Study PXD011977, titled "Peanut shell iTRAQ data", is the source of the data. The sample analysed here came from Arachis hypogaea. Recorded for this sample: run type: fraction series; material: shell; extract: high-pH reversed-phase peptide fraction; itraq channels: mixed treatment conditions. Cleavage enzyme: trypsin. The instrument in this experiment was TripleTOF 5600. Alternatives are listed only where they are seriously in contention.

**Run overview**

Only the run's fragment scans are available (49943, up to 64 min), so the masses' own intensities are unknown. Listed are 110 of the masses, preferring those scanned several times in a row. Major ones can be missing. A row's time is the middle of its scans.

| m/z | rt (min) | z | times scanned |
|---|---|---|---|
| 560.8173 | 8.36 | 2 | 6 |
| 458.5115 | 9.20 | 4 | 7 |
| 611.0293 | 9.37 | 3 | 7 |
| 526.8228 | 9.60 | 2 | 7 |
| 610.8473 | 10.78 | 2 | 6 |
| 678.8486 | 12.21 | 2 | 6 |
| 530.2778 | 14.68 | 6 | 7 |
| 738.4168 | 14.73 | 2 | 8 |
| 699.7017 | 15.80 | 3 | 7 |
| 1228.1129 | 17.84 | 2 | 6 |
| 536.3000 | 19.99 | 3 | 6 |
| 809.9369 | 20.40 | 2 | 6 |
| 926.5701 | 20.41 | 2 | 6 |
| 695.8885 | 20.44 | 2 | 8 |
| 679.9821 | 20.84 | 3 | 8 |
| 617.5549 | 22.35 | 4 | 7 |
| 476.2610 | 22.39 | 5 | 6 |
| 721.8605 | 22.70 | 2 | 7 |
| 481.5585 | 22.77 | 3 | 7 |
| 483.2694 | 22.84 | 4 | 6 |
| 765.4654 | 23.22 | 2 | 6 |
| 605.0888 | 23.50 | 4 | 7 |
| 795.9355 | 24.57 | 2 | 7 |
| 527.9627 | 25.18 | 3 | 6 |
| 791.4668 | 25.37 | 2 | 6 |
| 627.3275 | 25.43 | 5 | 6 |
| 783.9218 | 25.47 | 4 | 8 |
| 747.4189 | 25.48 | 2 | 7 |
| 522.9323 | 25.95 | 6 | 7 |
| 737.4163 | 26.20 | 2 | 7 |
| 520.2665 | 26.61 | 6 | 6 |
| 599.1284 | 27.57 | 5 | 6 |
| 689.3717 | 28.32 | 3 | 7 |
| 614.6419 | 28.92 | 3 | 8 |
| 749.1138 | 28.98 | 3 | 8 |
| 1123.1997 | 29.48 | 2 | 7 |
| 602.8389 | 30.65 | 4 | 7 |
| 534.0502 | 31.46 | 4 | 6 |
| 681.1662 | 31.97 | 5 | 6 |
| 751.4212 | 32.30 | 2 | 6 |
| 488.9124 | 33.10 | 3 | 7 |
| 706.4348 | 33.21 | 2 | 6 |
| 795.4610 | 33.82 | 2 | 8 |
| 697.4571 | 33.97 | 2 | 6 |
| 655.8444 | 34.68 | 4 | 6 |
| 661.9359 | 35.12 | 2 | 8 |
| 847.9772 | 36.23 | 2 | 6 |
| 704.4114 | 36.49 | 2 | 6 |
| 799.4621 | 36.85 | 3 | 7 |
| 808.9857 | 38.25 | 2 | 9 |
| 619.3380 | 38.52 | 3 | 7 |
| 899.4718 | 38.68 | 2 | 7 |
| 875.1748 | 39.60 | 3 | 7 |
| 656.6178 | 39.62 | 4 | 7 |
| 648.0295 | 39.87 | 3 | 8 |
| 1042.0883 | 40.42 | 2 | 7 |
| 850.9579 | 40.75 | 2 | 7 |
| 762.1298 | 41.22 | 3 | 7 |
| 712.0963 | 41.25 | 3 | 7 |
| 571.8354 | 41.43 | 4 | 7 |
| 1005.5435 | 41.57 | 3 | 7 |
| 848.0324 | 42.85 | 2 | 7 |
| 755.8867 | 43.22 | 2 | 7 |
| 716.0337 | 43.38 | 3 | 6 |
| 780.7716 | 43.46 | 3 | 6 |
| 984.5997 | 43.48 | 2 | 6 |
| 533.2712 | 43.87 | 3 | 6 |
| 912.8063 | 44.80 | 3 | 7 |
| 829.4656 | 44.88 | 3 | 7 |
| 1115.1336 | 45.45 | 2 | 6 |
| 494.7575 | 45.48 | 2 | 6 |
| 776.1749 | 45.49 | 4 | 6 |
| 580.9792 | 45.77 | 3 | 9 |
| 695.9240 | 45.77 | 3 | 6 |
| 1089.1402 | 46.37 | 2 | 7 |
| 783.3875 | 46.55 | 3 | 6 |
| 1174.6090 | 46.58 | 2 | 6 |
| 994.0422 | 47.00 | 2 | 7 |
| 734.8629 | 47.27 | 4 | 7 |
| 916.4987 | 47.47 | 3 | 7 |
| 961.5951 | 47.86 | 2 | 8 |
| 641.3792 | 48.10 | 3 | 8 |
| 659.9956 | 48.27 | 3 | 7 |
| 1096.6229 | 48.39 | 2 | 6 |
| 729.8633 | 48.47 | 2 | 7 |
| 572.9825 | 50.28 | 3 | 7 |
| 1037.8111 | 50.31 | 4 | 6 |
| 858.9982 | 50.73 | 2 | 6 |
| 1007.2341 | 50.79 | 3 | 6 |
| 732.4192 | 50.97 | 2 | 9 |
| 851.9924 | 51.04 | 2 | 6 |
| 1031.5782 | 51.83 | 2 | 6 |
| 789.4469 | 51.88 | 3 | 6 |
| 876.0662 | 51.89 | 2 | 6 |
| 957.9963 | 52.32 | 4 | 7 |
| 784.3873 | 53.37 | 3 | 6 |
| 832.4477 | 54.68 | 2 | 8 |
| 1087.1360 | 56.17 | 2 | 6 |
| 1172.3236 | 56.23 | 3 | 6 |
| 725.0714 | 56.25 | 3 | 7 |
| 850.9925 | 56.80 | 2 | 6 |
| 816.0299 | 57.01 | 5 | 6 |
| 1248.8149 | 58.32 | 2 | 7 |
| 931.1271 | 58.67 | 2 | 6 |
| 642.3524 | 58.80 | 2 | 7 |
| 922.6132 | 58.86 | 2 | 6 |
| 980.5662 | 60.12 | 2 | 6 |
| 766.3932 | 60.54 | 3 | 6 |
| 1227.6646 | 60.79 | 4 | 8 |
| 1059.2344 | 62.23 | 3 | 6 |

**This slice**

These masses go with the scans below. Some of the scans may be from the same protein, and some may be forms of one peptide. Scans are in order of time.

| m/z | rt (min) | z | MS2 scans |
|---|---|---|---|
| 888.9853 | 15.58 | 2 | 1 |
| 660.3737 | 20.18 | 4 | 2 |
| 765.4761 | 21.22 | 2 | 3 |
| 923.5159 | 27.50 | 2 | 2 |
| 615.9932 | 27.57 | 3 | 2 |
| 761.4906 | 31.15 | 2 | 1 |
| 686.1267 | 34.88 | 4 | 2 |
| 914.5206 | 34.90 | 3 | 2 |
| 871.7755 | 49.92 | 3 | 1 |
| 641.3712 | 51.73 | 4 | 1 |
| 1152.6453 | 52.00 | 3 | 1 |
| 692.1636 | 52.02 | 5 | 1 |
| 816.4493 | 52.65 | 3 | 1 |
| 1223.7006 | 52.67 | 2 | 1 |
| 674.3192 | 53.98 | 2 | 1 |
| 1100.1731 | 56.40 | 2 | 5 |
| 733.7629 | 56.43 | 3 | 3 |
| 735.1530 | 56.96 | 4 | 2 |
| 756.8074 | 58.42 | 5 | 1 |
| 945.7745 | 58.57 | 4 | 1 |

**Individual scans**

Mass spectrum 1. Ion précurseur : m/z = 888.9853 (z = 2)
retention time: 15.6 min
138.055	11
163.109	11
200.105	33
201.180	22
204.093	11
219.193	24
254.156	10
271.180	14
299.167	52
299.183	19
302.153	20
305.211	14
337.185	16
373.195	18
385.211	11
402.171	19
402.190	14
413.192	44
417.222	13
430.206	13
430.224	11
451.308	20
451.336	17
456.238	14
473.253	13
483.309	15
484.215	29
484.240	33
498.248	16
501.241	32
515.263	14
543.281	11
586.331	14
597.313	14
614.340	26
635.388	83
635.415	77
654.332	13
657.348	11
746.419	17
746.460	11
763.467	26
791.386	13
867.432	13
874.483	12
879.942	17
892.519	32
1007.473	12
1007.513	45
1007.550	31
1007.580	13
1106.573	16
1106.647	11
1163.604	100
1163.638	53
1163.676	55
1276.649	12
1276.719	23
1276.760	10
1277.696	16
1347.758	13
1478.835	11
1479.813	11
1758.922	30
Peptide call: QAVMAIGVDEQPSK[iTRAQ8plex]
How sure: 99%
From: D-3-phosphoglycerate dehydrogenase (Ahy_B09g099960, A0A444XV99)
Assignments: 200.105 = b2, 271.180 = a3, 299.167 = b3, 302.153 = internal AVM, 373.195 = internal AVMA, 385.211 = internal IGVD, 413.192 = b4-17, 430.206 = b4, 484.215 = b5-17, 501.241 = b5, 597.313 = b6-17, 614.340 = b6, 635.415 = y3, 654.332 = b7-17, 763.467 = y4, 867.432 = b9-18, 874.483 = y5-18, 892.519 = y5, 1007.513 = y6, 1163.604 = y8, 1276.719 = y9, 1347.758 = y10

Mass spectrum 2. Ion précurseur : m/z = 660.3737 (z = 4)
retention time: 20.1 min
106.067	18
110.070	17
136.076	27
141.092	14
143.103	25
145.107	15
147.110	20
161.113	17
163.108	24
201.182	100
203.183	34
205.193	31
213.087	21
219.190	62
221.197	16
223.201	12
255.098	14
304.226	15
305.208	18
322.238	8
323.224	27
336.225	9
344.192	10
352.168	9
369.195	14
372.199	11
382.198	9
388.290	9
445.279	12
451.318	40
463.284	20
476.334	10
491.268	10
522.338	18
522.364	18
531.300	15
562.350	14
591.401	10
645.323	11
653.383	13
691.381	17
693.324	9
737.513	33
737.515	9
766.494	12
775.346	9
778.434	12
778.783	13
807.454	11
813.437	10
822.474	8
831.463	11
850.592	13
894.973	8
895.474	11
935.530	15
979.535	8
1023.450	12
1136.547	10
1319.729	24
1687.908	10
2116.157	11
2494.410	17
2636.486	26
Peptide call: [iTRAQ8plex]-K[iTRAQ8plex]ITFYQDRPDIMAK[iTRAQ8plex]
How sure: 99%
From: Puromycin-sensitive aminopeptidase (Ahy_A03g012627, A0A445DU18)
Assignments: 136.076 = immonium Y, 451.318 = y1, 476.334 = b3^2+, 522.364 = y2, 653.383 = y3, 737.513 = b1, 766.494 = y4, 822.474 = b8-17^2+, 850.592 = b2, 894.973 = y12^2+, 895.474 = y12^2+ isotope, 1687.908 = y11

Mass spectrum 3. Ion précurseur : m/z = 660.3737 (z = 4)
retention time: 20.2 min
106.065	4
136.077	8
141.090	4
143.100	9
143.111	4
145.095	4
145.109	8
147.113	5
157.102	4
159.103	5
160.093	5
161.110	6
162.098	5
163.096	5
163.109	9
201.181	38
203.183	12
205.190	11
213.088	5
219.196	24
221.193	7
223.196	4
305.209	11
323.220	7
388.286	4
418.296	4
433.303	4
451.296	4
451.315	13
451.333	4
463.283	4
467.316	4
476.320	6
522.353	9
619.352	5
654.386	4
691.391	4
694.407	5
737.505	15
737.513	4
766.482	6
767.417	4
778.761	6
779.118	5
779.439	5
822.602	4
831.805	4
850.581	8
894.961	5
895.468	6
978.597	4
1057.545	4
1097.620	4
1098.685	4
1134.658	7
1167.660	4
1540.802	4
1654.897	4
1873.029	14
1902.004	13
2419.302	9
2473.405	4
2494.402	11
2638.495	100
Same precursor as scan 2 and at about the same time. Recurring here: scan 2's b1, b2, y1, y2, y4 and y12^2+.
Peptide call: [iTRAQ8plex]-K[iTRAQ8plex]ITFYQDRPDIMAK[iTRAQ8plex]
How sure: 99%
From: Puromycin-sensitive aminopeptidase (Ahy_A03g012627, A0A445DU18)
Assignments: 136.077 = immonium Y, 305.209 = tag ion, 433.303 = y1-18, 451.315 = y1, 467.316 = b3-18^2+, 476.320 = b3^2+, 522.353 = y2, 737.513 = b1, 766.482 = y4, 822.602 = a2, 850.581 = b2, 894.961 = y12^2+, 895.468 = y12^2+ isotope, 1134.658 = y7, 1540.802 = y10, 1873.029 = b10, 1902.004 = y13, 2638.495 = p

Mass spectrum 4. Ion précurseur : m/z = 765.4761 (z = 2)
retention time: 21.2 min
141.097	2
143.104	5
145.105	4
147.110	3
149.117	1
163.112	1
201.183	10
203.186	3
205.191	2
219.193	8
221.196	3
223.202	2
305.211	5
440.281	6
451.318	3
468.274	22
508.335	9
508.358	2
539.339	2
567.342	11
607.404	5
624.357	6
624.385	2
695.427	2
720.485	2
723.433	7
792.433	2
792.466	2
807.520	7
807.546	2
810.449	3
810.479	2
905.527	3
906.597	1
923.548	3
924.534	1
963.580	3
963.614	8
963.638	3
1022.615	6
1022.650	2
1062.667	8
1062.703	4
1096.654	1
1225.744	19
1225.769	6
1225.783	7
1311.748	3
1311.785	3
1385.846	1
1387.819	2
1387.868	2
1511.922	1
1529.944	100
Peptide call: [iTRAQ8plex]-YVGVSLVGK[iTRAQ8plex]
How sure: 99%
From: D-3-phosphoglycerate dehydrogenase (Ahy_B09g099960, A0A444XV99)
Assignments: 305.211 = tag ion, 440.281 = a1, 451.318 = y1, 468.274 = b1, 508.335 = y2, 539.339 = a2, 567.342 = b2, 607.404 = y3, 624.357 = b3, 720.485 = y4, 723.433 = b4, 792.466 = b5-18, 807.520 = y5, 810.479 = b5, 905.527 = b6-18, 906.597 = y6, 923.548 = b6, 963.614 = y7, 1022.615 = b7, 1062.667 = y8, 1529.944 = p

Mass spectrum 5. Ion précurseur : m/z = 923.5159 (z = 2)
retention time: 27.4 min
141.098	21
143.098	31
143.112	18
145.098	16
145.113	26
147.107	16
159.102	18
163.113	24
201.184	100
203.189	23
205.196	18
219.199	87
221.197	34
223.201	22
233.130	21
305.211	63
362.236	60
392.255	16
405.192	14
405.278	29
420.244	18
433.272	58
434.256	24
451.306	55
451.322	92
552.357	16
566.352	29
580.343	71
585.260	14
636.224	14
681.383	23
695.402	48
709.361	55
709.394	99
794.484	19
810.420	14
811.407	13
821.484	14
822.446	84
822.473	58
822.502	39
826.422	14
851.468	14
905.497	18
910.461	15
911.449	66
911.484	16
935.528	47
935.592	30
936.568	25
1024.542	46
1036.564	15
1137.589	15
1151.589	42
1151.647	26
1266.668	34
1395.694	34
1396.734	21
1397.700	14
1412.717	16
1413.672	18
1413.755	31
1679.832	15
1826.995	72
Peptide call: [iTRAQ8plex]-GAFELITDEDK[iTRAQ8plex]
How sure: 99%
From: Enoyl reductase (ER) domain-containing protein (Ahy_A10g049260, A0A445B6U9)
Assignments: 362.236 = b1, 405.278 = a2, 433.272 = b2, 451.322 = y1, 552.357 = a3, 566.352 = y2, 580.343 = b3, 695.402 = y3, 709.394 = b4, 810.420 = y4, 822.473 = b5, 911.449 = y5, 1024.542 = y6, 1151.647 = b8, 1266.668 = y8, 1395.694 = b10, 1396.734 = y9-17, 1413.755 = y9

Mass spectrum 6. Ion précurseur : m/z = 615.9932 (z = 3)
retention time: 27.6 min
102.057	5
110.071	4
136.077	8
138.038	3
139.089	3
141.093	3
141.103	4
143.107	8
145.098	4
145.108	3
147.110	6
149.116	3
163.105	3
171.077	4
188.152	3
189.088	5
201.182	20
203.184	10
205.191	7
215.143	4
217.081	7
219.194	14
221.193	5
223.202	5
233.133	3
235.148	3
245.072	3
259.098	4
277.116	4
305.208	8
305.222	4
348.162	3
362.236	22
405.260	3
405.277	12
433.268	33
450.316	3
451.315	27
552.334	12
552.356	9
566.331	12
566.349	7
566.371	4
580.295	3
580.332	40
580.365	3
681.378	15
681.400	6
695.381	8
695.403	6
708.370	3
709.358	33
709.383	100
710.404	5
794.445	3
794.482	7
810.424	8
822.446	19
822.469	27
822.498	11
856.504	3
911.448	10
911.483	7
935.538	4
Same neutral mass as scan 5, in a different charge state and at about the same time. Recurring here: that scan's b2, b3, b4, b5, y1, y2, y4 and y5.
Peptide call: [iTRAQ8plex]-GAFELITDEDK[iTRAQ8plex]
How sure: 99%
From: Enoyl reductase (ER) domain-containing protein (Ahy_A10g049260, A0A445B6U9)
Assignments: 217.081 = internal TD, 277.116 = internal FE, 362.236 = b1, 405.277 = a2, 433.268 = b2, 451.315 = y1, 552.334 = a3, 566.349 = y2, 580.332 = b3, 681.378 = a4, 695.381 = y3, 709.383 = b4, 810.424 = y4, 822.469 = b5, 911.448 = y5, 935.538 = b6

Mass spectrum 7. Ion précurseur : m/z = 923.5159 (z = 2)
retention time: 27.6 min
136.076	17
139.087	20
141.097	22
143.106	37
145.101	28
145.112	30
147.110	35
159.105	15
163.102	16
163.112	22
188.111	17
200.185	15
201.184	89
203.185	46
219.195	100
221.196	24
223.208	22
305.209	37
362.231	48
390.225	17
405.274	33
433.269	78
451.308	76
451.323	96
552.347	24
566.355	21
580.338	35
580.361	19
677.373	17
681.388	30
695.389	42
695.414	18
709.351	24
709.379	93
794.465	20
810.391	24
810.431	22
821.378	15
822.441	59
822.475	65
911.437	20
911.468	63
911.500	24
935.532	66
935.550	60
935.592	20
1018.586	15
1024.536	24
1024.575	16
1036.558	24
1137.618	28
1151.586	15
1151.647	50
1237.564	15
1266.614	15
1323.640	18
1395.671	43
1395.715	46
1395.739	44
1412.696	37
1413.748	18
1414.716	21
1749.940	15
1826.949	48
Same precursor as scan 5 and at about the same time. Shared peaks include that scan's b8, b10, y1, y2, y3, y5, y6 and y9.
Peptide call: [iTRAQ8plex]-GAFELITDEDK[iTRAQ8plex]
How sure: 99%
From: Enoyl reductase (ER) domain-containing protein (Ahy_A10g049260, A0A445B6U9)
Assignments: 362.231 = b1, 405.274 = a2, 433.269 = b2, 451.323 = y1, 552.347 = a3, 566.355 = y2, 580.338 = b3, 677.373 = y3-18, 681.388 = a4, 695.389 = y3, 709.379 = b4, 822.475 = b5, 911.468 = y5, 935.550 = b6, 1018.586 = b7-18, 1024.536 = y6, 1137.618 = y7, 1151.647 = b8, 1395.715 = b10, 1395.739 = y9-18, 1413.748 = y9

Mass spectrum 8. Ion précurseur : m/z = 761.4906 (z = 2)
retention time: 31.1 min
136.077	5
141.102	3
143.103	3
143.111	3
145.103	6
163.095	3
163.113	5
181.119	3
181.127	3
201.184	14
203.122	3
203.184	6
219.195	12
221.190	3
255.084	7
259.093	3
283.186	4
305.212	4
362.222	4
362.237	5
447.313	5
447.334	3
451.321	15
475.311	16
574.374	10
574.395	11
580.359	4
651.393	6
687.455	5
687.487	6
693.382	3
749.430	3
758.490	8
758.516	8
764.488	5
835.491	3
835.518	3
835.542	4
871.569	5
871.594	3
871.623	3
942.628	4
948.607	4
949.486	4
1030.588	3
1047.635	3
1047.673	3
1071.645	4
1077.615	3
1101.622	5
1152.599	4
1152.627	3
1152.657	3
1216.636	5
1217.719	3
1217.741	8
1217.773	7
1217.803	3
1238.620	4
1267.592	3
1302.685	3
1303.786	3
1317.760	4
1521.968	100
Peptide call: [iTRAQ8plex]-GLVLALAEK[iTRAQ8plex]
How sure: 99%
From: Enoyl reductase (ER) domain-containing protein (Ahy_A10g049260, A0A445B6U9)
Assignments: 305.212 = tag ion, 362.237 = b1, 451.321 = y1, 475.311 = b2, 574.395 = b3, 580.359 = y2, 651.393 = y3, 758.516 = b5, 764.488 = y4, 835.518 = y5, 871.594 = b6, 942.628 = b7, 948.607 = y6, 1047.673 = y7

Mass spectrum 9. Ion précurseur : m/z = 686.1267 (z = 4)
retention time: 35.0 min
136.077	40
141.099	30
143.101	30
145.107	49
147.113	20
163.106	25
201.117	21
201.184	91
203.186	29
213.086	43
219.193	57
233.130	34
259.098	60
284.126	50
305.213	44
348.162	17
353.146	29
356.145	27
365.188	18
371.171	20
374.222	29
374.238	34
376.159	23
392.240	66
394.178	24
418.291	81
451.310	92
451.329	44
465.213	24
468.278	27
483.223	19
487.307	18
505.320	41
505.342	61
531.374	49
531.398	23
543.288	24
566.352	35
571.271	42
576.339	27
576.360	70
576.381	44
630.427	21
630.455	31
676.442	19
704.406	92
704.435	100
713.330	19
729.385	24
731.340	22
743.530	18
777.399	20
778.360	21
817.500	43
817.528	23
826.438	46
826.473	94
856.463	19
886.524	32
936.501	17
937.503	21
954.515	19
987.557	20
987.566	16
Peptide call: [iTRAQ8plex]-SIAQISTPDASSLLVQPYDK[iTRAQ8plex]
How sure: 90%
From: Ribosome-recycling factor, chloroplastic (RRF, T2BAV2)
Assignments: 136.077 = immonium Y, 392.240 = b1, 451.310 = y1, 487.307 = b2-18, 505.320 = b2, 566.352 = y2, 571.271 = internal PDASSL, 576.360 = b3, 704.435 = b4, 817.500 = b5, 826.473 = y4, 886.524 = b6-18, 936.501 = y5-18, 937.503 = y5-17, 954.515 = y5, 987.566 = b7-18

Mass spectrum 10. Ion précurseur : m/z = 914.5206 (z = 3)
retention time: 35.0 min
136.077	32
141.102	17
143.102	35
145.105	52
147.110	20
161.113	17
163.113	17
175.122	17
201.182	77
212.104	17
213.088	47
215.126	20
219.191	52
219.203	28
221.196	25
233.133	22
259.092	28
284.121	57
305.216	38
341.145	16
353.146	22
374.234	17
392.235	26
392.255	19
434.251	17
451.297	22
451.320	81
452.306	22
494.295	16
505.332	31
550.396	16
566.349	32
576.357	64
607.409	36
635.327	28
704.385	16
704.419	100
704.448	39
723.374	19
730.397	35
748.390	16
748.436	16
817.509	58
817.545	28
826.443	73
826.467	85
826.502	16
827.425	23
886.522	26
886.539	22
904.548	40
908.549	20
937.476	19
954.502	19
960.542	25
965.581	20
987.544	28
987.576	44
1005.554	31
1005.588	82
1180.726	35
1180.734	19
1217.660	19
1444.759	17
The same neutral mass as scan 9, at another charge and at about the same time. Recurring here: scan 9's b2, b3, b4, b5, y1, y2, y4 and y5.
Peptide call: [iTRAQ8plex]-SIAQISTPDASSLLVQPYDK[iTRAQ8plex]
How sure: 99%
From: Ribosome-recycling factor, chloroplastic (RRF, T2BAV2)
Assignments: 136.077 = immonium Y, 451.320 = y1, 505.332 = b2, 566.349 = y2, 576.357 = b3, 704.419 = b4, 817.509 = b5, 826.467 = y4, 886.522 = b6-18, 904.548 = b6, 937.476 = y5-17, 954.502 = y5, 987.576 = b7-18, 1005.588 = b7, 1217.660 = b9, 1444.759 = b12-18

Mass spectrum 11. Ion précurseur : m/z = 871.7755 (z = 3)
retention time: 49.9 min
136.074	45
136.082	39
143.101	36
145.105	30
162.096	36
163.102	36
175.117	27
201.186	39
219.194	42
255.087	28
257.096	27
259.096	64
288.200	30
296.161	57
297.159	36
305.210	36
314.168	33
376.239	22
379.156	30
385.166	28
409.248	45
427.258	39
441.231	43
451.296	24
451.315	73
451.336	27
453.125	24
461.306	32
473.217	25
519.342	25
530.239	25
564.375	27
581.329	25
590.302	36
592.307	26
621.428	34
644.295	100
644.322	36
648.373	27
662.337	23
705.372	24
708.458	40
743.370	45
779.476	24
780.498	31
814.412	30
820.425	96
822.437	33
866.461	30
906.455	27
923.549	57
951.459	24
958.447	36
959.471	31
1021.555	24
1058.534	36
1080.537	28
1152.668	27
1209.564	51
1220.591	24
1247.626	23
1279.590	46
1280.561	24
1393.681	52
Peptide call: [iTRAQ8plex]-TIEGDMEEALYVSGAVPEQDR
How sure: 99%
From: Pseudouridine synthase I TruA alpha/beta domain-containing protein (Ahy_B01g055209, A0A445AVI6)
Assignments: 136.074 = immonium Y, 175.117 = y1, 296.161 = internal EAL-18, 305.210 = tag ion, 314.168 = internal EAL, 519.342 = b2, 644.295 = y5, 743.370 = y6, 814.412 = y7, 820.425 = b5, 951.459 = b6, 958.447 = y9, 1080.537 = b7, 1209.564 = b8, 1220.591 = y11, 1393.681 = b10

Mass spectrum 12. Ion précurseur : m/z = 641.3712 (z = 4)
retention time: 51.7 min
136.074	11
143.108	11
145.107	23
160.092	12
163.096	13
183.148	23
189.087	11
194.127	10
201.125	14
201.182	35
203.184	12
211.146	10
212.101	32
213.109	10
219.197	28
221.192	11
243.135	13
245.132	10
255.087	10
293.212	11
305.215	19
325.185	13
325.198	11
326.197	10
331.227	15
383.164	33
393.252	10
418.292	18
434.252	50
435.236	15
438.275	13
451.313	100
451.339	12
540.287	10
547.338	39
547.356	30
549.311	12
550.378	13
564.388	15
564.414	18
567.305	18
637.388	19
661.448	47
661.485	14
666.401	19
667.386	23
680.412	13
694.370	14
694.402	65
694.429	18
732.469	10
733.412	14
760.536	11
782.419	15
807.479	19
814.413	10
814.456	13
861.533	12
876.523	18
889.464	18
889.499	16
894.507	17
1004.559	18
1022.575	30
Peptide call: [iTRAQ8plex]-EIFLSQPNLLELEAPIK[iTRAQ8plex]
How sure: 99%
From: Serine/threonine-protein phosphatase (Ahy_A03g012708, A0A444ZZ88)
Assignments: 325.185 = internal PNL, 331.227 = y3^2+, 434.252 = b1, 451.313 = y1, 547.338 = b2, 567.305 = internal PNLLE, 661.448 = y3, 666.401 = a3, 694.402 = b3, 807.479 = b4, 861.533 = y5, 894.507 = b5, 1004.559 = b6-18, 1022.575 = b6

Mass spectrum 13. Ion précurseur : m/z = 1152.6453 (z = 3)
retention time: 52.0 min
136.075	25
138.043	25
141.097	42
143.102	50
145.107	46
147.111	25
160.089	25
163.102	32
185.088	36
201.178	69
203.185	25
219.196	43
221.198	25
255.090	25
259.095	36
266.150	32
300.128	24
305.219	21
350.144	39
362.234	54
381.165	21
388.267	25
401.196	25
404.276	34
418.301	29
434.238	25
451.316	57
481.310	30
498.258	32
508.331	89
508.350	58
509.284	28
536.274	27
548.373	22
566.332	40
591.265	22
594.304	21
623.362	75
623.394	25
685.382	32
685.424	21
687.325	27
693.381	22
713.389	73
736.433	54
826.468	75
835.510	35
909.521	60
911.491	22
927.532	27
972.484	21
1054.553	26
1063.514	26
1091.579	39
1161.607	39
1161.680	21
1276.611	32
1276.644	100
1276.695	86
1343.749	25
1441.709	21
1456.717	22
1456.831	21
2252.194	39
Peptide call: [iTRAQ8plex]-GFGFITYADPSVVDQVIQENHVINGK[iTRAQ8plex]
How sure: 90%
From: RRM domain-containing protein (Ahy_A03g015604, A0A445E108)
Assignments: 136.075 = immonium Y, 362.234 = b1, 451.316 = y1, 481.310 = a2, 508.331 = y2, 566.332 = b3, 713.389 = b4, 826.468 = b5, 909.521 = b6-18, 927.532 = b6, 1161.607 = b8, 1276.644 = b9

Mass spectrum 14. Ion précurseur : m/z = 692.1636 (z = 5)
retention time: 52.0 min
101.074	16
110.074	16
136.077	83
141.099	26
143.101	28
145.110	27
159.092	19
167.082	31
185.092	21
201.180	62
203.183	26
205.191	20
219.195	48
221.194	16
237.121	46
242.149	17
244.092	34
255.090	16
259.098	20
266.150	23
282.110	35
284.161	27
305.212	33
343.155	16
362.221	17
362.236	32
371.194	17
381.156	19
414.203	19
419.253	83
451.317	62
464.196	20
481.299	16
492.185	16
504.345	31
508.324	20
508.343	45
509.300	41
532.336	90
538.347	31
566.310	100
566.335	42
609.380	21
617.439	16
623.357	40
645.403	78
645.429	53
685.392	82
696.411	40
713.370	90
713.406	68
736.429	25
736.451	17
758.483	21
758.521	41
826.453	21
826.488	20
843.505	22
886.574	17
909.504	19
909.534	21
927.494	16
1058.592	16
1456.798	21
Against scan 13, this peptide measures about 0.87 Da heavier. Recurring here: that scan's b1, b4, y1 and y2.
Peptide call: [iTRAQ8plex]-GFGFITYADPSVVDQVIQENHVIN[Deamidated]GK[iTRAQ8plex]
How sure: 90%
From: RRM domain-containing protein (Ahy_A03g015604, A0A445E108)
Assignments: 110.074 = immonium H, 136.077 = immonium Y, 266.150 = internal PSV-18, 284.161 = internal PSV, 305.212 = tag ion, 362.236 = b1, 371.194 = internal IQE, 451.317 = y1, 481.299 = a2, 508.343 = y2, 509.300 = b2, 623.357 = y3, 713.406 = b4, 736.451 = y4, 826.488 = b5, 909.504 = b6-18, 1456.798 = y10

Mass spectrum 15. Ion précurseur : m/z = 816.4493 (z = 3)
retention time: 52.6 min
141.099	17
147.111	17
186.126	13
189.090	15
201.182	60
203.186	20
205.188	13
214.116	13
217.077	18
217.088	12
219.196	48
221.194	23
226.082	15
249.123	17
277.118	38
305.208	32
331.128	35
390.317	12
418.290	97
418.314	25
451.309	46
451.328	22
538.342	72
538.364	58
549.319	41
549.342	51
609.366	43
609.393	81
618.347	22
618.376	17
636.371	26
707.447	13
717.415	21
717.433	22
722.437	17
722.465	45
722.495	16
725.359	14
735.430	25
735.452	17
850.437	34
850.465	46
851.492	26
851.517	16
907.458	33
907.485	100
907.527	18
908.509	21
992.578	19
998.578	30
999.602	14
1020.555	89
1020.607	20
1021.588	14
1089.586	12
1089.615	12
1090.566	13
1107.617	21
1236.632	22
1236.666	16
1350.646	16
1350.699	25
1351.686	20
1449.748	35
Peptide call: [iTRAQ8plex]-IMSVN[Deamidated]GLSENVFEIASK[iTRAQ8plex]
How sure: 99%
From: Puromycin-sensitive aminopeptidase (Ahy_A03g012627, A0A445DU18)
Assignments: 214.116 = internal NV, 249.123 = internal FE-28, 277.118 = internal FE, 418.290 = b1, 451.309 = y1, 538.342 = y2, 549.319 = y7^2+, 549.342 = b2, 609.393 = y3, 618.347 = b3-18, 636.371 = b3, 717.433 = b4-18, 722.465 = y4, 735.430 = b4, 850.465 = b5, 851.517 = y5, 907.485 = b6, 998.578 = y6, 1020.555 = b7, 1089.586 = b8-18, 1090.566 = b8-17, 1107.617 = b8, 1236.632 = b9, 1350.699 = b10, 1449.748 = b11

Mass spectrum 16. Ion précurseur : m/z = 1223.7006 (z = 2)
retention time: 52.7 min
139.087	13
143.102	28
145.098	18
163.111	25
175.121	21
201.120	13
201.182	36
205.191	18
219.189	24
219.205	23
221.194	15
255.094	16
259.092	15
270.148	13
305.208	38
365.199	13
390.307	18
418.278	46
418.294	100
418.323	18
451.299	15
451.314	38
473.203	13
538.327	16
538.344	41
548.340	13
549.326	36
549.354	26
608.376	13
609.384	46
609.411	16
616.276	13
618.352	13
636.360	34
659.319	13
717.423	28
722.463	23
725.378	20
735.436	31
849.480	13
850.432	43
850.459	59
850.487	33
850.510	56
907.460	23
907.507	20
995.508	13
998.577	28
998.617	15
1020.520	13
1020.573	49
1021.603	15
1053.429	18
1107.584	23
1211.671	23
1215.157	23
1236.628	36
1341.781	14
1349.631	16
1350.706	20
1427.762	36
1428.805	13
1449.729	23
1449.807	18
Against scan 15, the neutral mass is about 0.94 Da lighter. Shared peaks include scan 15's b1, b3, b4, y1, y2, y3, y4 and y6.
Peptide call: [iTRAQ8plex]-IMSVNGLSENVFEIASK[iTRAQ8plex]
How sure: 99%
From: Puromycin-sensitive aminopeptidase (Ahy_A03g012627, A0A445DU18)
Assignments: 305.208 = tag ion, 390.307 = a1, 418.294 = b1, 451.314 = y1, 538.344 = y2, 549.326 = b2, 608.376 = a3, 609.384 = y3, 618.352 = b3-18, 636.360 = b3, 717.423 = b4-18, 722.463 = y4, 735.436 = b4, 849.480 = b5, 998.577 = y6, 1211.671 = y8, 1215.157 = p-17^2+, 1427.762 = y10

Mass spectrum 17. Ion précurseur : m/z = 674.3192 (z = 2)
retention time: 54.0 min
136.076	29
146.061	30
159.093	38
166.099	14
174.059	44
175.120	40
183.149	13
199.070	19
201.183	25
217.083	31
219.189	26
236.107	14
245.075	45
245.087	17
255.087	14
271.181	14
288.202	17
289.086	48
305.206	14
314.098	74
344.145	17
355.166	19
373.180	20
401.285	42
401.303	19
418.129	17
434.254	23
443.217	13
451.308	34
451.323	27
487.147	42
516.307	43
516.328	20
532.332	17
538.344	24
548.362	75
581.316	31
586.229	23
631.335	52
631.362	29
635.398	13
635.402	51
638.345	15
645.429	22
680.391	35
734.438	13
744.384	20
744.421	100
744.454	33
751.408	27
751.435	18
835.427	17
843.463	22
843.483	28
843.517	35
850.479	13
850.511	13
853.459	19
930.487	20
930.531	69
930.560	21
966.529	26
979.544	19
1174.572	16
Peptide call: [Acetyl]-MDESVLDDIIR
How sure: 99%
From: Serine/threonine-protein phosphatase (Ahy_A03g012708, A0A444ZZ88)
Assignments: 146.061 = a1, 174.059 = b1, 175.120 = y1, 271.181 = y2-17, 288.202 = y2, 289.086 = b2, 344.145 = internal LDD, 401.285 = y3, 418.129 = b3, 487.147 = b4-18, 516.307 = y4, 586.229 = b5-18, 631.335 = y5, 744.421 = y6, 843.483 = y7, 930.531 = y8, 1174.572 = y10

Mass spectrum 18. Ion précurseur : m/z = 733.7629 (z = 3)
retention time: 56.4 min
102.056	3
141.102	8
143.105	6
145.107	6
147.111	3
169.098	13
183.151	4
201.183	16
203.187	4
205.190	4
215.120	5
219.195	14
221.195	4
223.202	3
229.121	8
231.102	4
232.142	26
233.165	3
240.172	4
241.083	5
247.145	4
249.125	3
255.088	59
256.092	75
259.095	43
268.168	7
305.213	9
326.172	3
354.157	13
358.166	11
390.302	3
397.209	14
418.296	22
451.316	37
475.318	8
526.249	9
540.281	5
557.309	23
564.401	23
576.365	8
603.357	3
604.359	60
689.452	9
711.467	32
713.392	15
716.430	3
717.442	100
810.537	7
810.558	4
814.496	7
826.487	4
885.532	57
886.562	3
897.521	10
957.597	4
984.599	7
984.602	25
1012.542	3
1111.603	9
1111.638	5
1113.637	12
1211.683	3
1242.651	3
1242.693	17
Peptide call: [iTRAQ8plex]-IGEIPAVEEFVFLK[iTRAQ8plex]
How sure: 99%
From: D-3-phosphoglycerate dehydrogenase (Ahy_B09g099960, A0A444XV99)
Assignments: 102.056 = immonium E, 141.102 = internal PA-28, 169.098 = internal PA, 247.145 = internal FV, 305.213 = tag ion, 390.302 = a1, 397.209 = internal GEIP, 418.296 = b1, 451.316 = y1, 475.318 = b2, 526.249 = internal PAVEE, 564.401 = y2, 576.365 = a3, 604.359 = b3, 689.452 = a4, 711.467 = y3, 717.442 = b4, 810.537 = y4, 814.496 = b5, 885.532 = b6, 957.597 = y5, 984.602 = b7, 1113.637 = b8, 1242.693 = b9

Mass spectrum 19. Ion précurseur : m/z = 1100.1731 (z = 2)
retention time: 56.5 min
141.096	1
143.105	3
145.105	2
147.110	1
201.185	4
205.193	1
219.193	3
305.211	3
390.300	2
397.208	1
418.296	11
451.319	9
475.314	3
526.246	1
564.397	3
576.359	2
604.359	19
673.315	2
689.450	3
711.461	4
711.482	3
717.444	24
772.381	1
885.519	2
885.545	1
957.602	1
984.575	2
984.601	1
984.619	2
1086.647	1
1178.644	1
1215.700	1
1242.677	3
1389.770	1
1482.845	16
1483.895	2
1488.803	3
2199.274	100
The same neutral mass as scan 18, in a different charge state and at about the same time. Recurring here: that scan's b4, b6, b7, b9, y1, y2, y3 and y5.
Peptide call: [iTRAQ8plex]-IGEIPAVEEFVFLK[iTRAQ8plex]
How sure: 99%
From: D-3-phosphoglycerate dehydrogenase (Ahy_B09g099960, A0A444XV99)
Assignments: 305.211 = tag ion, 390.300 = a1, 397.208 = internal GEIP, 418.296 = b1, 451.319 = y1, 475.314 = b2, 526.246 = internal PAVEE, 564.397 = y2, 576.359 = a3, 604.359 = b3, 673.315 = internal PAVEEF, 689.450 = a4, 711.461 = y3, 717.444 = b4, 885.545 = b6, 957.602 = y5, 984.601 = b7, 1086.647 = y6, 1215.700 = y7, 1242.677 = b9, 1389.770 = b10, 1482.845 = y10, 1488.803 = b11, 2199.274 = p

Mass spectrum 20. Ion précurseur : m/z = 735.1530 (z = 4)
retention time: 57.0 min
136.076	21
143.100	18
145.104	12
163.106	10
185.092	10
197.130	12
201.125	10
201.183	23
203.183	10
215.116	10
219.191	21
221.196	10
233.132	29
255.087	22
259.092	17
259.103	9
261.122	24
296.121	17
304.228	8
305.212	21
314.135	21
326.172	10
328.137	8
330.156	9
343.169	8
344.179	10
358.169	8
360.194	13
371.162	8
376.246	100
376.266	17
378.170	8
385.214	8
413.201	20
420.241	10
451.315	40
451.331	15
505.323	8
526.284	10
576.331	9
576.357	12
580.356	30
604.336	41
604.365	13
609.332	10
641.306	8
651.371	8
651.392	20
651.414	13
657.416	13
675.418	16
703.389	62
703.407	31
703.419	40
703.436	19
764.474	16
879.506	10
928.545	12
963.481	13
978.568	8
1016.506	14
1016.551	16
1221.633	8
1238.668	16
Peptide call: [iTRAQ8plex]-APMVPSEVLTELQPYVDLAEK[iTRAQ8plex]
How sure: 99%
From: D-3-phosphoglycerate dehydrogenase (Ahy_B09g099960, A0A444XV99)
Assignments: 136.076 = immonium Y, 296.121 = internal PSE-18, 305.212 = tag ion, 314.135 = internal PSE, 344.179 = internal LTE, 376.246 = b1, 413.201 = internal VPSE, 451.315 = y1, 526.284 = internal PSEVL, 580.356 = y2, 604.336 = b3, 651.392 = y3, 703.407 = b4, 764.474 = y4, 879.506 = y5, 978.568 = y6, 1238.668 = y8

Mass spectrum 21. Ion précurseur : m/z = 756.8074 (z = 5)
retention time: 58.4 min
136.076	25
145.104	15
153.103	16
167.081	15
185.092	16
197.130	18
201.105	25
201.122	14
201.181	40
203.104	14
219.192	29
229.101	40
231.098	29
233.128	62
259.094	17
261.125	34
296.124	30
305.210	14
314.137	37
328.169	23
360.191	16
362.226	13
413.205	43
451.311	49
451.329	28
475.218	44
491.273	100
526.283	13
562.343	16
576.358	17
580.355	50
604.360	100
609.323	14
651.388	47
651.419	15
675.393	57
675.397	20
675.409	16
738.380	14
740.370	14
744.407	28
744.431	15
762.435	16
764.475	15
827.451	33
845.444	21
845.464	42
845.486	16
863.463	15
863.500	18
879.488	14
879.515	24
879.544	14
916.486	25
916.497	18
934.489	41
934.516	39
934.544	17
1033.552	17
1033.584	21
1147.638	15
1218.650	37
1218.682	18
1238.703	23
Compared with scan 20, the neutral mass is about 842.42 Da heavier. The peaks in common include that scan's y1, y2, y3, y4 and y5. Shifted by that mass: that scan's b1 to 1218.650 (b10 here).
Peptide call: [iTRAQ8plex]-GELASTAVNAPMVPSEVLTELQPYVDLAEK[iTRAQ8plex]
How sure: 99%
From: D-3-phosphoglycerate dehydrogenase (Ahy_B09g099960, A0A444XV99)
Assignments: 136.076 = immonium Y, 167.081 = internal PS-18, 185.092 = internal PS, 197.130 = internal VP, 201.105 = internal PM-28, 203.104 = internal TE-28, 229.101 = internal PM, 231.098 = internal TE, 233.128 = internal PY-28, 261.125 = internal PY, 296.124 = internal PSE-18, 305.210 = tag ion, 314.137 = internal PSE, 328.169 = internal PMV, 360.191 = internal PYV, 413.205 = internal VPSE, 451.311 = y1, 475.218 = internal PYVD, 491.273 = b2, 526.283 = internal PSEVL, 562.343 = y2-18, 576.358 = a3, 580.355 = y2, 604.360 = b3, 651.388 = y3, 675.397 = b4, 744.431 = b5-18, 762.435 = b5, 764.475 = y4, 845.464 = b6-18, 863.463 = b6, 879.515 = y5, 916.497 = b7-18, 934.516 = b7, 1033.584 = b8, 1147.638 = b9, 1218.650 = b10, 1238.703 = y8

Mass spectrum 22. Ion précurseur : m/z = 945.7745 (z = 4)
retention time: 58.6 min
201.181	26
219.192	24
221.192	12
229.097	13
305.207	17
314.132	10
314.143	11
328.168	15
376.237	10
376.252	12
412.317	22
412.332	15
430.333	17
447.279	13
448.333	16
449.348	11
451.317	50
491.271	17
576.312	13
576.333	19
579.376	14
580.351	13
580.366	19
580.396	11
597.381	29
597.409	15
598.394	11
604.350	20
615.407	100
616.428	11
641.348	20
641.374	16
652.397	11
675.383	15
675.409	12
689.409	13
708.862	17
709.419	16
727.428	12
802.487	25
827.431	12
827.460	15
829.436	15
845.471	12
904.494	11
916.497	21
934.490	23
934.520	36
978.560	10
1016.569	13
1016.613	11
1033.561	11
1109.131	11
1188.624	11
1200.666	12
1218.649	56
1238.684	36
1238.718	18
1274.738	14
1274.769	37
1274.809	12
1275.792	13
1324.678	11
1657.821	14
Same neutral mass as scan 21, in a different charge state and at about the same time. Recurring here: that scan's b3, b4, b7, b8, b10, y1, y2 and y8.
Peptide call: [iTRAQ8plex]-GELASTAVNAPMVPSEVLTELQPYVDLAEK[iTRAQ8plex]
How sure: 90%
From: D-3-phosphoglycerate dehydrogenase (Ahy_B09g099960, A0A444XV99)
Assignments: 314.132 = internal PSE, 328.168 = internal PMV, 451.317 = y1, 491.271 = b2, 580.366 = y2, 604.350 = b3, 675.409 = b4, 845.471 = b6-18, 916.497 = b7-18, 934.520 = b7, 978.560 = y6, 1033.561 = b8, 1200.666 = b10-18, 1218.649 = b10, 1238.684 = y8

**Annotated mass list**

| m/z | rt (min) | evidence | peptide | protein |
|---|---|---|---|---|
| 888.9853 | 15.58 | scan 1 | QAVMAIGVDEQPSK[iTRAQ8plex] | D-3-phosphoglycerate dehydrogenase (A0A444XV99) |
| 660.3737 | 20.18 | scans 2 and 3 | [iTRAQ8plex]-K[iTRAQ8plex]ITFYQDRPDIMAK[iTRAQ8plex] | Puromycin-sensitive aminopeptidase (A0A445DU18) |
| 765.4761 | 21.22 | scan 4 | [iTRAQ8plex]-YVGVSLVGK[iTRAQ8plex] | D-3-phosphoglycerate dehydrogenase (A0A444XV99) |
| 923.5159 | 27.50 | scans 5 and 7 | [iTRAQ8plex]-GAFELITDEDK[iTRAQ8plex] | Enoyl reductase (ER) domain-containing protein (A0A445B6U9) |
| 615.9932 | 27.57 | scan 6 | [iTRAQ8plex]-GAFELITDEDK[iTRAQ8plex] | Enoyl reductase (ER) domain-containing protein (A0A445B6U9) |
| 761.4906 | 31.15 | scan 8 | [iTRAQ8plex]-GLVLALAEK[iTRAQ8plex] | Enoyl reductase (ER) domain-containing protein (A0A445B6U9) |
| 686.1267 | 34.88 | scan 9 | [iTRAQ8plex]-SIAQISTPDASSLLVQPYDK[iTRAQ8plex] | RRF |
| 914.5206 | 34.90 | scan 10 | [iTRAQ8plex]-SIAQISTPDASSLLVQPYDK[iTRAQ8plex] | RRF |
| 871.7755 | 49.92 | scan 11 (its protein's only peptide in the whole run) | [iTRAQ8plex]-TIEGDMEEALYVSGAVPEQDR | Pseudouridine synthase I TruA alpha/beta domain-containing protein (A0A445AVI6) (rests on one peptide) |
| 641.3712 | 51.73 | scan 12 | [iTRAQ8plex]-EIFLSQPNLLELEAPIK[iTRAQ8plex] | Serine/threonine-protein phosphatase (A0A444ZZ88) |
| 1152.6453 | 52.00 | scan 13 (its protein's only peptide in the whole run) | [iTRAQ8plex]-GFGFITYADPSVVDQVIQENHVINGK[iTRAQ8plex] | RRM domain-containing protein (A0A445E108) (rests on one peptide) |
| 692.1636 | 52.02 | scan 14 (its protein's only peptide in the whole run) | [iTRAQ8plex]-GFGFITYADPSVVDQVIQENHVIN[Deamidated]GK[iTRAQ8plex] | RRM domain-containing protein (A0A445E108) (rests on one peptide) |
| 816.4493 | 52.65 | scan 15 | [iTRAQ8plex]-IMSVN[Deamidated]GLSENVFEIASK[iTRAQ8plex] | Puromycin-sensitive aminopeptidase (A0A445DU18) |
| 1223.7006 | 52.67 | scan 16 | [iTRAQ8plex]-IMSVNGLSENVFEIASK[iTRAQ8plex] | Puromycin-sensitive aminopeptidase (A0A445DU18) |
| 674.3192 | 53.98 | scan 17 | [Acetyl]-MDESVLDDIIR | Serine/threonine-protein phosphatase (A0A444ZZ88) |
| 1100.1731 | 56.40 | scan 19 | [iTRAQ8plex]-IGEIPAVEEFVFLK[iTRAQ8plex] | D-3-phosphoglycerate dehydrogenase (A0A444XV99) |
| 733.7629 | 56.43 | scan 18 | [iTRAQ8plex]-IGEIPAVEEFVFLK[iTRAQ8plex] | D-3-phosphoglycerate dehydrogenase (A0A444XV99) |
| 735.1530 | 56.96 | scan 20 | [iTRAQ8plex]-APMVPSEVLTELQPYVDLAEK[iTRAQ8plex] | D-3-phosphoglycerate dehydrogenase (A0A444XV99) |
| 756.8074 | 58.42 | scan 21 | [iTRAQ8plex]-GELASTAVNAPMVPSEVLTELQPYVDLAEK[iTRAQ8plex] | D-3-phosphoglycerate dehydrogenase (A0A444XV99) |
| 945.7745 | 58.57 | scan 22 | [iTRAQ8plex]-GELASTAVNAPMVPSEVLTELQPYVDLAEK[iTRAQ8plex] | D-3-phosphoglycerate dehydrogenase (A0A444XV99) |

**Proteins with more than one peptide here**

- Scans 1, 4, 18, 19, 20, 21 and 22: 5 peptides of D-3-phosphoglycerate dehydrogenase (Ahy_B09g099960, A0A444XV99). These scans cover residues 189-197, 361-390, 566-579 and 585-598 of its 599 residues.
- Scans 2, 3, 15 and 16: 2 peptides of Puromycin-sensitive aminopeptidase (Ahy_A03g012627, A0A445DU18). These scans cover residues 225-238 and 1002-1018 of its 1022 residues.
- Scans 5, 6, 7 and 8: 2 peptides of Enoyl reductase (ER) domain-containing protein (Ahy_A10g049260, A0A445B6U9). These scans cover residues 21-29 and 228-238 of its 633 residues.
- Scans 12 and 17: 2 peptides of Serine/threonine-protein phosphatase (Ahy_A03g012708, A0A444ZZ88). These scans cover residues 1-11 and 41-57 of its 323 residues.